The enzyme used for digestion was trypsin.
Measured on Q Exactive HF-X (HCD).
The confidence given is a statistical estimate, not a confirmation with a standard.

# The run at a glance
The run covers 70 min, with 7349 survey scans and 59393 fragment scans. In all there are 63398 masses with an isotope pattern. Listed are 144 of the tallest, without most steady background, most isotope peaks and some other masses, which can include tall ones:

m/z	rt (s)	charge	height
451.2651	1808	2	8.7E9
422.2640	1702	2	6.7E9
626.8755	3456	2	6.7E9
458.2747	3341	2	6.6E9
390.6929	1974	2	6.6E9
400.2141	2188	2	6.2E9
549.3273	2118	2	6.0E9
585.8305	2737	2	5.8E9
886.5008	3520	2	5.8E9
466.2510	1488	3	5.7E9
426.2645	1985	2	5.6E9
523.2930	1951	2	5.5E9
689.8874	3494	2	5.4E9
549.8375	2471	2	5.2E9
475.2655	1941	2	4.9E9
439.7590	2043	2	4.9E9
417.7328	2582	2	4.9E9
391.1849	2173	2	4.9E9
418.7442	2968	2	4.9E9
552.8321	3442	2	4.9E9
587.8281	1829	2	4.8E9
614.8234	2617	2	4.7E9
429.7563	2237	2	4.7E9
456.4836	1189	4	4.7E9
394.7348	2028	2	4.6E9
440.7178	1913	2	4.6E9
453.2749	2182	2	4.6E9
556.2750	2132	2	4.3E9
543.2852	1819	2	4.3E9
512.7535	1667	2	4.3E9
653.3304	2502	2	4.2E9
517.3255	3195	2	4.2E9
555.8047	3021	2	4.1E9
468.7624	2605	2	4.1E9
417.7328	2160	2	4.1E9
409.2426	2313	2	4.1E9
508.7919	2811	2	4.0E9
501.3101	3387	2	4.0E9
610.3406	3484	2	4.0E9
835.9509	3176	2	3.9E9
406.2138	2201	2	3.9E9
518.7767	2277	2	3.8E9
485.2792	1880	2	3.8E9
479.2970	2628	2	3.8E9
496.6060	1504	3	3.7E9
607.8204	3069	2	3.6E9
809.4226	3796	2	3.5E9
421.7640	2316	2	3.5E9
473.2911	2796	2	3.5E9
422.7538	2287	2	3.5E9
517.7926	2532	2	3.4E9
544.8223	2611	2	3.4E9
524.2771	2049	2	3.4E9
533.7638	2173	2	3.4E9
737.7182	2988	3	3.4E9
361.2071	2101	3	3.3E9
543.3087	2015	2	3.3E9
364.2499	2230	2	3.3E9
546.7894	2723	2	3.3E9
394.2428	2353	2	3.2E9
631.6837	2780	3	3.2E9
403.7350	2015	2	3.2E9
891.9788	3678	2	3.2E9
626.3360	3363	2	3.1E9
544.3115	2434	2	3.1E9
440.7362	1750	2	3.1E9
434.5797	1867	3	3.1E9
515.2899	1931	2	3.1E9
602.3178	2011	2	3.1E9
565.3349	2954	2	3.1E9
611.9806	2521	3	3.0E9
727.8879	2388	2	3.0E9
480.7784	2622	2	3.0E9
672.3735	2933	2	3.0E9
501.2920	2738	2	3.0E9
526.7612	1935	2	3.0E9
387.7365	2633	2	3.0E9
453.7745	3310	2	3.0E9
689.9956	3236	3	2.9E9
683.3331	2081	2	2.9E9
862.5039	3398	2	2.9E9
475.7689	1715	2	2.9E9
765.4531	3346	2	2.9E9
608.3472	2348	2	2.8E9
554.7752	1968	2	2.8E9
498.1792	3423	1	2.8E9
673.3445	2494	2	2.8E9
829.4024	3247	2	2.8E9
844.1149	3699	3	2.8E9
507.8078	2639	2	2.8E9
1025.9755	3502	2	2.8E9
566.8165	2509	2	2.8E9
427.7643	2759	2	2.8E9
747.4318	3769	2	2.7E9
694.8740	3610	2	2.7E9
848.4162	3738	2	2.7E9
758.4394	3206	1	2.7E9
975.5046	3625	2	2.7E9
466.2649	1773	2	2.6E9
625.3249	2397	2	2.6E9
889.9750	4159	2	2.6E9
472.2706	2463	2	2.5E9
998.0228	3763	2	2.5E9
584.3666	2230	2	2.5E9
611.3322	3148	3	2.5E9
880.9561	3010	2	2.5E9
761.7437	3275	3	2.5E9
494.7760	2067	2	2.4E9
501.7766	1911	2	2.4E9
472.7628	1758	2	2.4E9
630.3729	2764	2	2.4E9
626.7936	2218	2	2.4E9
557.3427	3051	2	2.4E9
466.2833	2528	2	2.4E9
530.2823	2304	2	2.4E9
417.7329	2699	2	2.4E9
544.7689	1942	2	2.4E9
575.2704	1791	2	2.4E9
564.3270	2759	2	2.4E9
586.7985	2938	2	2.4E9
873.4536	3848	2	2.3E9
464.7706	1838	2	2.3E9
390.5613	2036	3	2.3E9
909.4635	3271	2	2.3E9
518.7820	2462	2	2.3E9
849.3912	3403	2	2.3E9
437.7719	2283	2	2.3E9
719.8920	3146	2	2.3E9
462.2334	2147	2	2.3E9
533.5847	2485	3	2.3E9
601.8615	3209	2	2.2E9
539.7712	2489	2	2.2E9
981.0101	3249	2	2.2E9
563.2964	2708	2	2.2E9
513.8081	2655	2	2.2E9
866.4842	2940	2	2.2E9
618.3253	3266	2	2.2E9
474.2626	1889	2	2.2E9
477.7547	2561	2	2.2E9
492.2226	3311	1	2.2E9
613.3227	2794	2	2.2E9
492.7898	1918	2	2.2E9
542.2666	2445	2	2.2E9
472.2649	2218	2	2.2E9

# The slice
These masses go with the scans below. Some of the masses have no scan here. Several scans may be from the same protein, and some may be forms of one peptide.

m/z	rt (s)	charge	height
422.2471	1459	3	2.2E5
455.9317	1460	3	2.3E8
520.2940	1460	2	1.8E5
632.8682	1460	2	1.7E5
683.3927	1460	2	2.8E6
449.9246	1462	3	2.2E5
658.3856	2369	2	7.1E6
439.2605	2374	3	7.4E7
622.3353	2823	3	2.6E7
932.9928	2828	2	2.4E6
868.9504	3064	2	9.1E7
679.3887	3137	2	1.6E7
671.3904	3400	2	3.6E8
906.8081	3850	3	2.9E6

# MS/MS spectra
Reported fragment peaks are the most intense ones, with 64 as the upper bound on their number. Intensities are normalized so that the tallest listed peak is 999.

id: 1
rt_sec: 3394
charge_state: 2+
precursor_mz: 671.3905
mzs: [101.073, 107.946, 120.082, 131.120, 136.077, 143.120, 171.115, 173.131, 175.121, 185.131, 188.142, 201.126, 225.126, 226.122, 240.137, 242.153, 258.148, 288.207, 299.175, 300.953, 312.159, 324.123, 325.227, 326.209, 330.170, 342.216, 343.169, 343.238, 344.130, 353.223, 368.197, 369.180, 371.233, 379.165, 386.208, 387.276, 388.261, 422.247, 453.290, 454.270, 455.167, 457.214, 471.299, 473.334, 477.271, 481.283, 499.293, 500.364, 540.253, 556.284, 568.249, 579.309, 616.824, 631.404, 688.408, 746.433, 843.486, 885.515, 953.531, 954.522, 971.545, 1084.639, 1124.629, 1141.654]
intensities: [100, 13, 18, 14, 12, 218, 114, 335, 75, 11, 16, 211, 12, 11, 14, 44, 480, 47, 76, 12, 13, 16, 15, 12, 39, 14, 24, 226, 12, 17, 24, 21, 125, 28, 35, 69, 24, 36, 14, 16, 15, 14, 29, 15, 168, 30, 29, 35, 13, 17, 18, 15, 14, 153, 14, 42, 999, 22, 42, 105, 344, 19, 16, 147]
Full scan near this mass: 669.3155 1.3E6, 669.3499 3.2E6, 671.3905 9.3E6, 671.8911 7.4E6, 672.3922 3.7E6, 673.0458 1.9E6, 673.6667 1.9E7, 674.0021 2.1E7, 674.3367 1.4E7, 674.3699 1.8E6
Possible sequences:
1) SLGIQPDMIVLR (confidence 99%)
Source protein: CTP synthase (pyrG, A0A9Q3SX49)
Fragment annotation: 175.121 is y1, 288.207 is y2, 387.276 is y3, 500.364 is y4, 631.404 is y5, 746.433 is y6, 843.486 is y7, 422.247 is y7^2, 971.545 is y8, 1084.639 is y9, 1141.654 is y10, 201.126 is b2, 258.148 is b3, 371.233 is b4, 499.293 is b5, 953.531 is y8-H2O, 954.522 is y8-NH3, 477.271 is y8-H2O^2, 1124.629 is y10-NH3, 240.137 is b3-H2O, 353.223 is b4-H2O, 481.283 is b5-H2O, 173.131 is a2, 343.238 is a4, 471.299 is a5, 143.120 is internal LG-CO, 171.115 is internal LG, 226.122 is internal QP, 242.153 is internal IQ, 299.175 is internal GIQ, 344.130 is internal PDM, 457.214 is internal PDMI, 556.284 is internal PDMIV, 101.073 is immonium Q

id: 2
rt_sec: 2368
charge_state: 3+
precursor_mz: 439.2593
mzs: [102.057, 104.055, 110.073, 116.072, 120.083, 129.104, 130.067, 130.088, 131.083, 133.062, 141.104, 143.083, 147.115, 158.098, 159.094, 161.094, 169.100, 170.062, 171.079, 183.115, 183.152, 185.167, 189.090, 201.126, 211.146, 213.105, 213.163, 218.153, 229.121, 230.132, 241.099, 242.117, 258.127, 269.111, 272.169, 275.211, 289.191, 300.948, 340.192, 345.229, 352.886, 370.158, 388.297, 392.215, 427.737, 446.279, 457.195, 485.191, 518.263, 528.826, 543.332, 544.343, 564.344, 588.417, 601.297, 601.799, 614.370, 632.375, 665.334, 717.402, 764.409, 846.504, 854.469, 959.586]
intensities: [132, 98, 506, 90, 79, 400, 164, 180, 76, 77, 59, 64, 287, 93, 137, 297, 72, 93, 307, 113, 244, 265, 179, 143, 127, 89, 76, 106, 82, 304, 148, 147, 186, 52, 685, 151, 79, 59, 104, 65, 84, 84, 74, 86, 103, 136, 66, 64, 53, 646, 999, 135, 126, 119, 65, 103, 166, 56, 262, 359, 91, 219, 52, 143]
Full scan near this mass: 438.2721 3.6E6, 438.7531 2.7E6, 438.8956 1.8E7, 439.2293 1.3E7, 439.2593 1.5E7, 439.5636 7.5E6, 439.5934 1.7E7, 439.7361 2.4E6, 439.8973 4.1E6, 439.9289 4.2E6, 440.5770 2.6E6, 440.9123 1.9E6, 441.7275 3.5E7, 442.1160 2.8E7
Possible sequences:
1) TSAPLEESLIKK (confidence 99%)
Source protein: CTP synthase (pyrG, A0A9Q3SX49)
Fragment annotation: 147.115 is y1, 275.211 is y2, 388.297 is y3, 588.417 is y5, 846.504 is y7, 959.586 is y8, 528.826 is y9^2, 352.886 is y9^3, 564.344 is y10^2, 189.090 is b2, 129.104 is y1-H2O, 130.088 is y1-NH3, 171.079 is b2-H2O, 242.117 is b3-H2O, 161.094 is a2, 340.192 is internal PLE, 102.057 is immonium E

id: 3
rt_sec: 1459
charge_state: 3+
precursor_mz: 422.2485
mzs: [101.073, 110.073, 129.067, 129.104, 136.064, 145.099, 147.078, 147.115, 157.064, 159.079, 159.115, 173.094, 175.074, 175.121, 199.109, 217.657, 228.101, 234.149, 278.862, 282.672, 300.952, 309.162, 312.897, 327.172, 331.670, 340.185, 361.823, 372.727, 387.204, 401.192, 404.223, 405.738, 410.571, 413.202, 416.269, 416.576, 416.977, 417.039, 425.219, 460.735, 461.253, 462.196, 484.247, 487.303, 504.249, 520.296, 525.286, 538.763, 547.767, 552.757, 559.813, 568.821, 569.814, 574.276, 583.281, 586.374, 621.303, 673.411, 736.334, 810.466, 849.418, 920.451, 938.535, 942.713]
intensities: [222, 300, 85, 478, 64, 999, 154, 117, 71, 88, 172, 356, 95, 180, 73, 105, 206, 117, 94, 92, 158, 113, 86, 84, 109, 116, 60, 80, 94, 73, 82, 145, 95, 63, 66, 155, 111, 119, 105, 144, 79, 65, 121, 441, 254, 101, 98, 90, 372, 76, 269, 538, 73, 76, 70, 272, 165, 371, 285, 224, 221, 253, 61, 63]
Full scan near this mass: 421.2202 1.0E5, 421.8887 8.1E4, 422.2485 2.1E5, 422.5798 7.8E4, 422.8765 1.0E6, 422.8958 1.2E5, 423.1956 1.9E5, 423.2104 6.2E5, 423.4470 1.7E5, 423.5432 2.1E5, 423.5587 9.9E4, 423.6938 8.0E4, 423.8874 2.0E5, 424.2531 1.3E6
Possible sequences:
1) KPTQHSVAQLR (confidence 99%)
Source protein: CTP synthase (pyrG, A0A9Q3SX49)
Fragment annotation: 175.121 is y1, 416.269 is y3, 487.303 is y4, 586.374 is y5, 673.411 is y6, 810.466 is y7, 405.738 is y7^2, 938.535 is y8, 520.296 is y9^2, 568.821 is y10^2, 340.185 is b6^2, 461.253 is y8-NH3^2, 559.813 is y10-H2O^2, 331.670 is b6-NH3^2, 416.576 is parent-NH3^3, 309.162 is internal PTQ-H2O, 327.172 is internal PTQ, 101.073 is immonium Q, 110.073 is immonium H

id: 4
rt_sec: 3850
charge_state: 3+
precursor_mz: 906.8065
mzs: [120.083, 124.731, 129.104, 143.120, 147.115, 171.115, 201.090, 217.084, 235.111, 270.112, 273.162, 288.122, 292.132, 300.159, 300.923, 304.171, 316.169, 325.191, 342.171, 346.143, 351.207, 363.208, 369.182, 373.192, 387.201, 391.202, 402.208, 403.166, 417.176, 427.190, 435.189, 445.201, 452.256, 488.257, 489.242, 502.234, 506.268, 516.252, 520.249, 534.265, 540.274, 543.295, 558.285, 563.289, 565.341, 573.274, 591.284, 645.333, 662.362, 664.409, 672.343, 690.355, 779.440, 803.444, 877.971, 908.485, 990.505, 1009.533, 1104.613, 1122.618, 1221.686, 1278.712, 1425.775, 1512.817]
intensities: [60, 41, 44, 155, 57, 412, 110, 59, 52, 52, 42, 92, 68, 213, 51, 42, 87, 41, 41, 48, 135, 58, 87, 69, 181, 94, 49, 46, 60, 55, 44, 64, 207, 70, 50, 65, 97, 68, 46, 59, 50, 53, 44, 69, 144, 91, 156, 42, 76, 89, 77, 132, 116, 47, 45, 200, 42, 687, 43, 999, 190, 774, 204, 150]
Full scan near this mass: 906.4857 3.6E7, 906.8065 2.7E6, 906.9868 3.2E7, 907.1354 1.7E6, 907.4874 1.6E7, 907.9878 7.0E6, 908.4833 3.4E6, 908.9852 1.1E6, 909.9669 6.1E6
Possible sequences:
1) DVETLYEIPLNLQAQGMDDVVLNK selected as M+1 (confidence 60%)
Source protein: CTP synthase (pyrG, A0A9Q3SX49), if the peptide is right
Fragment annotation: 147.115 is y1, 990.505 is y9, 877.971 is y16^2, 445.201 is b4, 558.285 is b5, 129.104 is y1-H2O, 427.190 is b4-H2O, 540.274 is b5-H2O

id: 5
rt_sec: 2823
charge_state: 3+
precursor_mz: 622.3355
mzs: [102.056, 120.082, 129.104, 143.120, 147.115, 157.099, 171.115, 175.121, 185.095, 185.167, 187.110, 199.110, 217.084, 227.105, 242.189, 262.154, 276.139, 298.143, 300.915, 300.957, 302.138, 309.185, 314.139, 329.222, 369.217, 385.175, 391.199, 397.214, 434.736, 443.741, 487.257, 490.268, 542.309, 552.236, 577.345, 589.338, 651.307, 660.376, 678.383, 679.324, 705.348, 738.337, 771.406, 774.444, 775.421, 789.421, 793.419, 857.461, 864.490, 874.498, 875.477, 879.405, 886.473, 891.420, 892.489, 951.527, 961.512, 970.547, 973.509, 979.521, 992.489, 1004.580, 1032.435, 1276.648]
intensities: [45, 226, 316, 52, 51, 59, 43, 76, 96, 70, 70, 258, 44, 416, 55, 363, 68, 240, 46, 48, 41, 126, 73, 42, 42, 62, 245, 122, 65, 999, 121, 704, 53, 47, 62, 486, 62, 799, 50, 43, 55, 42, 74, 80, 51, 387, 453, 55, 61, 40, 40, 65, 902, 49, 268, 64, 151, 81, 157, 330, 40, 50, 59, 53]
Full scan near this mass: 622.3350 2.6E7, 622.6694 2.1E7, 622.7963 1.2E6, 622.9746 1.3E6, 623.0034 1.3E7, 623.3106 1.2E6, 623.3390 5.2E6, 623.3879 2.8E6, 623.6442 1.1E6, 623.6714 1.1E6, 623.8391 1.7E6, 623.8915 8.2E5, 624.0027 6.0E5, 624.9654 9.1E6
Possible sequences:
1) KISTFTDVSPEAVVESR (confidence 99%)
Source protein: CTP synthase (pyrG, A0A9Q3SX49)
Fragment annotation: 175.121 is y1, 262.154 is y2, 391.199 is y3, 490.268 is y4, 589.338 is y5, 660.376 is y6, 789.421 is y7, 886.473 is y8, 443.741 is y8^2, 973.509 is y9, 487.257 is y9^2, 242.189 is b2, 329.222 is b3, 577.345 is b5, 793.419 is b7, 397.214 is b7^2, 892.489 is b8, 979.521 is b9, 1276.648 is b12, 771.406 is y7-H2O, 434.736 is y8-H2O^2, 961.512 is b9-H2O, 864.490 is a8, 951.527 is a9, 143.120 is internal AV-CO, 157.099 is internal SP-CO, 171.115 is internal AV, 185.095 is internal SP, 187.110 is internal VS, 199.110 is internal PE-CO, 217.084 is internal TD, 227.105 is internal PE, 298.143 is internal PEA, 302.138 is internal DVS, 314.139 is internal SPE, 385.175 is internal SPEA, 102.056 is immonium E, 120.082 is immonium F

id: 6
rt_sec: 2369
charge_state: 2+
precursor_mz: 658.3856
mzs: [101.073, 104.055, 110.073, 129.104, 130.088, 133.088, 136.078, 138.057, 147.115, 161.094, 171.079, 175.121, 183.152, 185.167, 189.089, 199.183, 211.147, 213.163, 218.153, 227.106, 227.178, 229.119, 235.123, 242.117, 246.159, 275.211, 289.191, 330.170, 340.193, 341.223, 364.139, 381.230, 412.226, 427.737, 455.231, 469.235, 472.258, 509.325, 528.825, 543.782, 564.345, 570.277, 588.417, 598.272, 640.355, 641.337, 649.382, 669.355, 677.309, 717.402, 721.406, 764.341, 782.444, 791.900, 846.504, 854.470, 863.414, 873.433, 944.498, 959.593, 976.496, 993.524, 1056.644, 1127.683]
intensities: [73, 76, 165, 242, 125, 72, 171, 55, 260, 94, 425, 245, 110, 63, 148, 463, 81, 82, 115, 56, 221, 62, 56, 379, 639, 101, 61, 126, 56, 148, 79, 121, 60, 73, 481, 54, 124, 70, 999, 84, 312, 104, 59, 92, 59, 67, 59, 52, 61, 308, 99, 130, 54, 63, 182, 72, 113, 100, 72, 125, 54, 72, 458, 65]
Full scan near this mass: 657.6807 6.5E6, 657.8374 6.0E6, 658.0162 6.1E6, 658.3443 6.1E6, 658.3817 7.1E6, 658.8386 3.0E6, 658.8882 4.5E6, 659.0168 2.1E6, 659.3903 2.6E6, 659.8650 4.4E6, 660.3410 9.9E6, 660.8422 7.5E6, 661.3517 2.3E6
The same neutral mass as scan 2, at another charge and at about the same time. The peaks in common include that scan's b2, y1, y2, y5, y7, y8, y9^2 and y10^2.
Possible sequences:
1) TSAPLEESLIKK (confidence 99%)
Source protein: CTP synthase (pyrG, A0A9Q3SX49)
Fragment annotation: 147.115 is y1, 275.211 is y2, 588.417 is y5, 846.504 is y7, 959.593 is y8, 1056.644 is y9, 528.825 is y9^2, 1127.683 is y10, 564.345 is y10^2, 189.089 is b2, 129.104 is y1-H2O, 130.088 is y1-NH3, 171.079 is b2-H2O, 242.117 is b3-H2O, 161.094 is a2, 649.382 is parent-H2O^2, 340.193 is internal PLE, 469.235 is internal PLEE, 669.355 is internal PLEESL
Probably mixed in: LDTMHPSMLAAK (2+), giving 218.153 is y2, 229.119 is b2, 289.191 is y3, 330.170 is b3, 598.272 is b5, 717.402 is y7, 854.470 is y8

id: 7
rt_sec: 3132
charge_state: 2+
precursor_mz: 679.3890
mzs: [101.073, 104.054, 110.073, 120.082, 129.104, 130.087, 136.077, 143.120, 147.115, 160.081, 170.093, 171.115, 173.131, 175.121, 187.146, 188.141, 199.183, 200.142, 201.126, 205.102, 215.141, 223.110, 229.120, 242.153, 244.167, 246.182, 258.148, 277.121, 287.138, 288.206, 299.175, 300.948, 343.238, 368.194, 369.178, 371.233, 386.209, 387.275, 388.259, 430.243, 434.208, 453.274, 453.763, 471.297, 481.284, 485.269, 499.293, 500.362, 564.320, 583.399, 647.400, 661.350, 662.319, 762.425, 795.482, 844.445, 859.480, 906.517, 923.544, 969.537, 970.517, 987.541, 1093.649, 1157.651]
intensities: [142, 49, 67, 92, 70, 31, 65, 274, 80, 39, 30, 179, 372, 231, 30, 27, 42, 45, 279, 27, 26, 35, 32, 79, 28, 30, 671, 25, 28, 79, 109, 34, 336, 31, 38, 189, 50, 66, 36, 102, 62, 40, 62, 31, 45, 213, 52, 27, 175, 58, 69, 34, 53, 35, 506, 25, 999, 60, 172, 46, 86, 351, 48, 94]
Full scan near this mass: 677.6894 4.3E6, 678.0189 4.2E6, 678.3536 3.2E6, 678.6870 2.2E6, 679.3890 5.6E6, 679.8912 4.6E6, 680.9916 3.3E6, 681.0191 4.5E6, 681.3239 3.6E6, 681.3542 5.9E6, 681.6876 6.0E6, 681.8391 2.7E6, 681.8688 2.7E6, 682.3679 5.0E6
Relative to scan 1, the neutral mass is about 16.00 Da heavier. Shared peaks include scan 1's b2, b3, b4, b5, y1, y2, y3 and y4. Moved by the same mass, divided by the ion's charge: scan 1's y5 to 647.400, y6 to 762.425, y7 to 859.480, y7^2 to 430.243, y8 to 987.541.
Possible sequences:
1) SLGIQPDM[Oxidation]IVLR (confidence 99%)
Source protein: CTP synthase (pyrG, A0A9Q3SX49)
Fragment annotation: 175.121 is y1, 288.206 is y2, 387.275 is y3, 500.362 is y4, 647.400 is y5, 762.425 is y6, 859.480 is y7, 430.243 is y7^2, 987.541 is y8, 1157.651 is y10, 201.126 is b2, 258.148 is b3, 371.233 is b4, 499.293 is b5, 583.399 is y5-CH4SO, 795.482 is y7-CH4SO, 923.544 is y8-CH4SO, 969.537 is y8-H2O, 970.517 is y8-NH3, 485.269 is y8-H2O^2, 1093.649 is y10-CH4SO, 481.284 is b5-H2O, 173.131 is a2, 343.238 is a4, 471.297 is a5, 143.120 is internal LG-CO, 171.115 is internal LG, 242.153 is internal IQ, 299.175 is internal GIQ, 101.073 is immonium Q, 104.054 is immonium M

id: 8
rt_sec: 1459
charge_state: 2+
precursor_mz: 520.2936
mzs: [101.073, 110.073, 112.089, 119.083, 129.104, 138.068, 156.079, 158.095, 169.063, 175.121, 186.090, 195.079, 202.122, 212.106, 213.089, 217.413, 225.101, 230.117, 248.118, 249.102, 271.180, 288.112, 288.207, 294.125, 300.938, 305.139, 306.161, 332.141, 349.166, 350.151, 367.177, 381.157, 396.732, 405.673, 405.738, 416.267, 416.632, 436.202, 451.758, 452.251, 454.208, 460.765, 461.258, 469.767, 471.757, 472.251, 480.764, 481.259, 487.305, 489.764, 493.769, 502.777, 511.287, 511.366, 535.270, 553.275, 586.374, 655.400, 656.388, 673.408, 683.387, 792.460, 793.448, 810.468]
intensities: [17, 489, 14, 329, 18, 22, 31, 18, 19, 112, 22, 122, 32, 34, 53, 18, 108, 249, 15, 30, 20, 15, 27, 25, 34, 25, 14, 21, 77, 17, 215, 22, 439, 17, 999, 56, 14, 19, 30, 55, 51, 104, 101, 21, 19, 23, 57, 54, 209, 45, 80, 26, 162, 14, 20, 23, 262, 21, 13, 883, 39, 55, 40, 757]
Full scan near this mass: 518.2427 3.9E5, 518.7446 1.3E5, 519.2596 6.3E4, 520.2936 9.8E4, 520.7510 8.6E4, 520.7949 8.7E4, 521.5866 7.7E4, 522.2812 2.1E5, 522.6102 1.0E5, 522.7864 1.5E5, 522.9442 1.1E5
Compared with scan 3, the neutral mass is about 225.15 Da lighter. The two peak together, so the shorter may have broken off the longer in the ion source. Shared peaks include that scan's y1, y3, y4, y5, y6, y7 and y7^2.
Possible sequences:
1) TQHSVAQLR (confidence 99%)
Source protein: CTP synthase (pyrG, A0A9Q3SX49)
Fragment annotation: 175.121 is y1, 288.207 is y2, 416.267 is y3, 487.305 is y4, 586.374 is y5, 673.408 is y6, 810.468 is y7, 405.738 is y7^2, 469.767 is y8^2, 230.117 is b2, 367.177 is b3, 454.208 is b4, 553.275 is b5, 158.095 is y1-NH3, 271.180 is y2-NH3, 655.400 is y6-H2O, 792.460 is y7-H2O, 793.448 is y7-NH3, 396.732 is y7-H2O^2, 460.765 is y8-H2O^2, 461.258 is y8-NH3^2, 212.106 is b2-H2O, 213.089 is b2-NH3, 349.166 is b3-H2O, 350.151 is b3-NH3, 436.202 is b4-H2O, 535.270 is b5-H2O, 202.122 is a2, 511.287 is parent-H2O^2, 225.101 is internal HS, 101.073 is immonium Q, 110.073 is immonium H, 112.089 is immonium R-NH3

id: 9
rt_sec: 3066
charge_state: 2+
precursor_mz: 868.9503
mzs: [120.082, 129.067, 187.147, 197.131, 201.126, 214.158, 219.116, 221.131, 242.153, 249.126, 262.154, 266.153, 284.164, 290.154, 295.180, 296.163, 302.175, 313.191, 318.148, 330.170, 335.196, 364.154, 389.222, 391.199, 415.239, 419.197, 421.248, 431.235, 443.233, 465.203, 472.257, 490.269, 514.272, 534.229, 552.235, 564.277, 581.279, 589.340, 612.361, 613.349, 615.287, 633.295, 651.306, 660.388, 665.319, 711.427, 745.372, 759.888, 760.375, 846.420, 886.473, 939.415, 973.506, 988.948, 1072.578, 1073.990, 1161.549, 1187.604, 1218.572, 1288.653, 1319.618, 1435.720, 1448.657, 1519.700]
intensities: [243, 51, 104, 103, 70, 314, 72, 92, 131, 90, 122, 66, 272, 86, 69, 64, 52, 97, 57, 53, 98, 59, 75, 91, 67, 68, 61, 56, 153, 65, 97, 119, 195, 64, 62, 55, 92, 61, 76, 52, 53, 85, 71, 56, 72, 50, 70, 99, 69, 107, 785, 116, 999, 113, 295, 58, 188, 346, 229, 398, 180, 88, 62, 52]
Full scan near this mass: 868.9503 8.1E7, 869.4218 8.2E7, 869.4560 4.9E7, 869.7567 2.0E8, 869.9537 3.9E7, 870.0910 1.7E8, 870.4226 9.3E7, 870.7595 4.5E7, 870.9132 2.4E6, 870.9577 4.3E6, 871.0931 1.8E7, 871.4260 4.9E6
Relative to scan 5, the neutral mass is about 128.10 Da lighter. The peaks in common include scan 5's y2, y3, y4, y5, y8 and y9. Moved by the same mass: scan 5's b3 to 201.126 (b2 here), b7 to 665.319 (b6 here).
Possible sequences:
1) ISTFTDVSPEAVVESR (confidence 99%)
Source protein: CTP synthase (pyrG, A0A9Q3SX49)
Fragment annotation: 262.154 is y2, 391.199 is y3, 490.269 is y4, 589.340 is y5, 886.473 is y8, 973.506 is y9, 1072.578 is y10, 1187.604 is y11, 1288.653 is y12, 1435.720 is y13, 201.126 is b2, 302.175 is b3, 665.319 is b6, 472.257 is y4-H2O, 759.888 is y14-H2O^2, 760.375 is y14-NH3^2, 284.164 is b3-H2O, 431.235 is b4-H2O, 221.131 is internal TF-CO, 249.126 is internal TF, 364.154 is internal FTD, 465.203 is internal TFTD, 120.082 is immonium F
Probably mixed in: QIAFAVVGDGEAETGPSMTSWHSTK (3+), giving 242.153 is b2, 313.191 is b3, 335.196 is y3, 745.372 is y6, 846.420 is y7, 1161.549 is y10, 1218.572 is y11, 1319.618 is y12, 1448.657 is y13, 1519.700 is y14

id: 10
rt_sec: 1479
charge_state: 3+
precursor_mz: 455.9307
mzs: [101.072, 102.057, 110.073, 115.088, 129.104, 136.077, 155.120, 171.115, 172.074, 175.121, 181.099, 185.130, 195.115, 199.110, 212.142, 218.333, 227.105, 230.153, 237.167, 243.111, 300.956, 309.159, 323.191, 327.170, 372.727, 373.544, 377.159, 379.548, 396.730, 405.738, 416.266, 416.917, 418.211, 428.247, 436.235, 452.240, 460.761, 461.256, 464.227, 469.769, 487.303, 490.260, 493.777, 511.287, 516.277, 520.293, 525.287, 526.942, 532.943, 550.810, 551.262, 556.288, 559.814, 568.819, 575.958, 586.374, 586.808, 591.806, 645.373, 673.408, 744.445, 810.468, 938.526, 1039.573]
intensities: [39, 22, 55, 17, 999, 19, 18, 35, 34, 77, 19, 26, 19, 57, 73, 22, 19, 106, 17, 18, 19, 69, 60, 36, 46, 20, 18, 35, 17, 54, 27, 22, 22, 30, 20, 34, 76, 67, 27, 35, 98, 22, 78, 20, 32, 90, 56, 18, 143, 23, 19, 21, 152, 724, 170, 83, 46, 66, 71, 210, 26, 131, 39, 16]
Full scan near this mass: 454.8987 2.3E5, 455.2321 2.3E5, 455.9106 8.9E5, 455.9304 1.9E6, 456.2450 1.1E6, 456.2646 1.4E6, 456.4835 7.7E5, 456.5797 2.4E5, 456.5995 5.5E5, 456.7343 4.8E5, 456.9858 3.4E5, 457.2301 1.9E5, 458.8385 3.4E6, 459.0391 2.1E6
Compared with scan 3, the neutral mass is about 101.05 Da heavier. The two peak together, so the shorter may have broken off the longer in the ion source. The peaks in common include scan 3's y4, y5, y6, y7, y7^2, y8, y9^2 and y10^2.
Possible sequences:
1) TKPTQHSVAQLR (confidence 99%)
Source protein: CTP synthase (pyrG, A0A9Q3SX49)
Fragment annotation: 175.121 is y1, 416.266 is y3, 487.303 is y4, 586.374 is y5, 673.408 is y6, 810.468 is y7, 405.738 is y7^2, 938.526 is y8, 469.769 is y8^2, 1039.573 is y9, 520.293 is y9^2, 568.819 is y10^2, 379.548 is y10^3, 230.153 is b2, 396.730 is y7-H2O^2, 460.761 is y8-H2O^2, 461.256 is y8-NH3^2, 511.287 is y9-H2O^2, 559.814 is y10-H2O^2, 212.142 is b2-H2O, 171.115 is internal VA, 181.099 is internal PT-H2O, 199.110 is internal PT, 309.159 is internal PTQ-H2O, 327.170 is internal PTQ, 464.227 is internal PTQH, 551.262 is internal PTQHS, 101.072 is immonium Q, 110.073 is immonium H

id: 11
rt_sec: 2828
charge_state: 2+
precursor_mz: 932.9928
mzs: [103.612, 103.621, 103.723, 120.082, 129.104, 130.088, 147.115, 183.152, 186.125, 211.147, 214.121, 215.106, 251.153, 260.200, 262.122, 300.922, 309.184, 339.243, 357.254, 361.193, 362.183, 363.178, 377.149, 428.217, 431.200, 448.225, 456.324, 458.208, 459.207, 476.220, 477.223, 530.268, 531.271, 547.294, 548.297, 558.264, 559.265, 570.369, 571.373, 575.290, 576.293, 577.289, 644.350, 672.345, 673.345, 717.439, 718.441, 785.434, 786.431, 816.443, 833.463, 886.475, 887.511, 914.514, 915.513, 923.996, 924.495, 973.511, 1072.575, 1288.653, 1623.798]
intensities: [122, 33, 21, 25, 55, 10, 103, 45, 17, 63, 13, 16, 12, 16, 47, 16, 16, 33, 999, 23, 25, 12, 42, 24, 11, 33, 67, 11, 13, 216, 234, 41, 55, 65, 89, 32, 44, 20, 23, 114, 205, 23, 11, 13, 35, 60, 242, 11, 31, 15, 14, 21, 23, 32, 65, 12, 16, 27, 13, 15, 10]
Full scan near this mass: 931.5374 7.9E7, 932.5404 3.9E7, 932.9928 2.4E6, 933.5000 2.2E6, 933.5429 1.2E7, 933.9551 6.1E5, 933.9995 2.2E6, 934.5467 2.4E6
Possible sequences: no peptide assigned

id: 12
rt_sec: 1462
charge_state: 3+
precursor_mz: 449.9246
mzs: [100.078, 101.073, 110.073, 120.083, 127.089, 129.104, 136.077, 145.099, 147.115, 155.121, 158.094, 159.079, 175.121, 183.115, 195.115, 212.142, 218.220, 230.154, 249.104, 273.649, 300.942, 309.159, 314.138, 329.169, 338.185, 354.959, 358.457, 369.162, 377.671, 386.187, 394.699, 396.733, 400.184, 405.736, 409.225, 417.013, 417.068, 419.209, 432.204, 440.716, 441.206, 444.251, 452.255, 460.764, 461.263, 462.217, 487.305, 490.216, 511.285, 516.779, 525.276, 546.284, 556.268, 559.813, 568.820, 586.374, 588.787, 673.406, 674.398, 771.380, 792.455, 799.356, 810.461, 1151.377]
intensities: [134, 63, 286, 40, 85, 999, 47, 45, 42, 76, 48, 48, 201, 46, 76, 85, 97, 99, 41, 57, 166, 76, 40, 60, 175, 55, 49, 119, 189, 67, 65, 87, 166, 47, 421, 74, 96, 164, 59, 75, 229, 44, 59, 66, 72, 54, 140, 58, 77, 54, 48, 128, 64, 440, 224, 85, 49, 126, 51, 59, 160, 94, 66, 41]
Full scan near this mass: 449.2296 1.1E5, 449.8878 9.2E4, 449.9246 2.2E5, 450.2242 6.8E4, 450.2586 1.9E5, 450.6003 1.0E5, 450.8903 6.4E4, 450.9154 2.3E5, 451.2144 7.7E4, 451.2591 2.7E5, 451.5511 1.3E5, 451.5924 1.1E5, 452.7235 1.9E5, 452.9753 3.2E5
Against scan 10, this peptide measures about 18.02 Da lighter. Recurring here: scan 10's b2, y1, y4, y5, y6, y7 and y7^2. Moved by the same mass, divided by the ion's charge: scan 10's y9^2 to 511.285, y10^2 to 559.813.
Possible sequences:
1) TKPT[Dehydrated]QHSVAQLR (confidence 70%)
Source protein: CTP synthase (pyrG, A0A9Q3SX49), if the peptide is right
Fragment annotation: 175.121 is y1, 487.305 is y4, 586.374 is y5, 673.406 is y6, 810.461 is y7, 405.736 is y7^2, 511.285 is y9^2, 559.813 is y10^2, 230.154 is b2, 338.185 is b6^2, 158.094 is y1-NH3, 792.455 is y7-H2O, 396.733 is y7-H2O^2, 460.764 is y8-H2O^2, 212.142 is b2-H2O, 444.251 is parent-NH3^3, 309.159 is internal PT[Dehydrated]Q, 101.073 is immonium Q, 110.073 is immonium H, 461.263 is y8-H2O^2 isotope

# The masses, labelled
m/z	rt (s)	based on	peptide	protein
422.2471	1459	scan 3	KPTQHSVAQLR	pyrG
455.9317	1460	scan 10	TKPTQHSVAQLR	pyrG
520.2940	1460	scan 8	TQHSVAQLR	pyrG
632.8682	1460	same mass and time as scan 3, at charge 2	KPTQHSVAQLR	pyrG
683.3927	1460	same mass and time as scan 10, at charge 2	TKPTQHSVAQLR	pyrG
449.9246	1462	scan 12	TKPT[Dehydrated]QHSVAQLR (uncertain)	pyrG, if the peptide is right
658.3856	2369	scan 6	TSAPLEESLIKK	pyrG
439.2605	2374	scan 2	TSAPLEESLIKK	pyrG
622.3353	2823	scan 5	KISTFTDVSPEAVVESR	pyrG
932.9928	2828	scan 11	not assigned	-
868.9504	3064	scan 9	ISTFTDVSPEAVVESR	pyrG
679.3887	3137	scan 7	SLGIQPDM[Oxidation]IVLR	pyrG
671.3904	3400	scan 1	SLGIQPDMIVLR	pyrG
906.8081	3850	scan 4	DVETLYEIPLNLQAQGMDDVVLNK selected as M+1 (uncertain)	pyrG, if the peptide is right

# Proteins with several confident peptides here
- Scans 1, 2, 3, 5, 6, 7, 8, 9 and 10: 7 peptides of CTP synthase (pyrG, A0A9Q3SX49). These scans cover residues 193-244 of its 538 residues. Scans 4 and 12 may belong here too.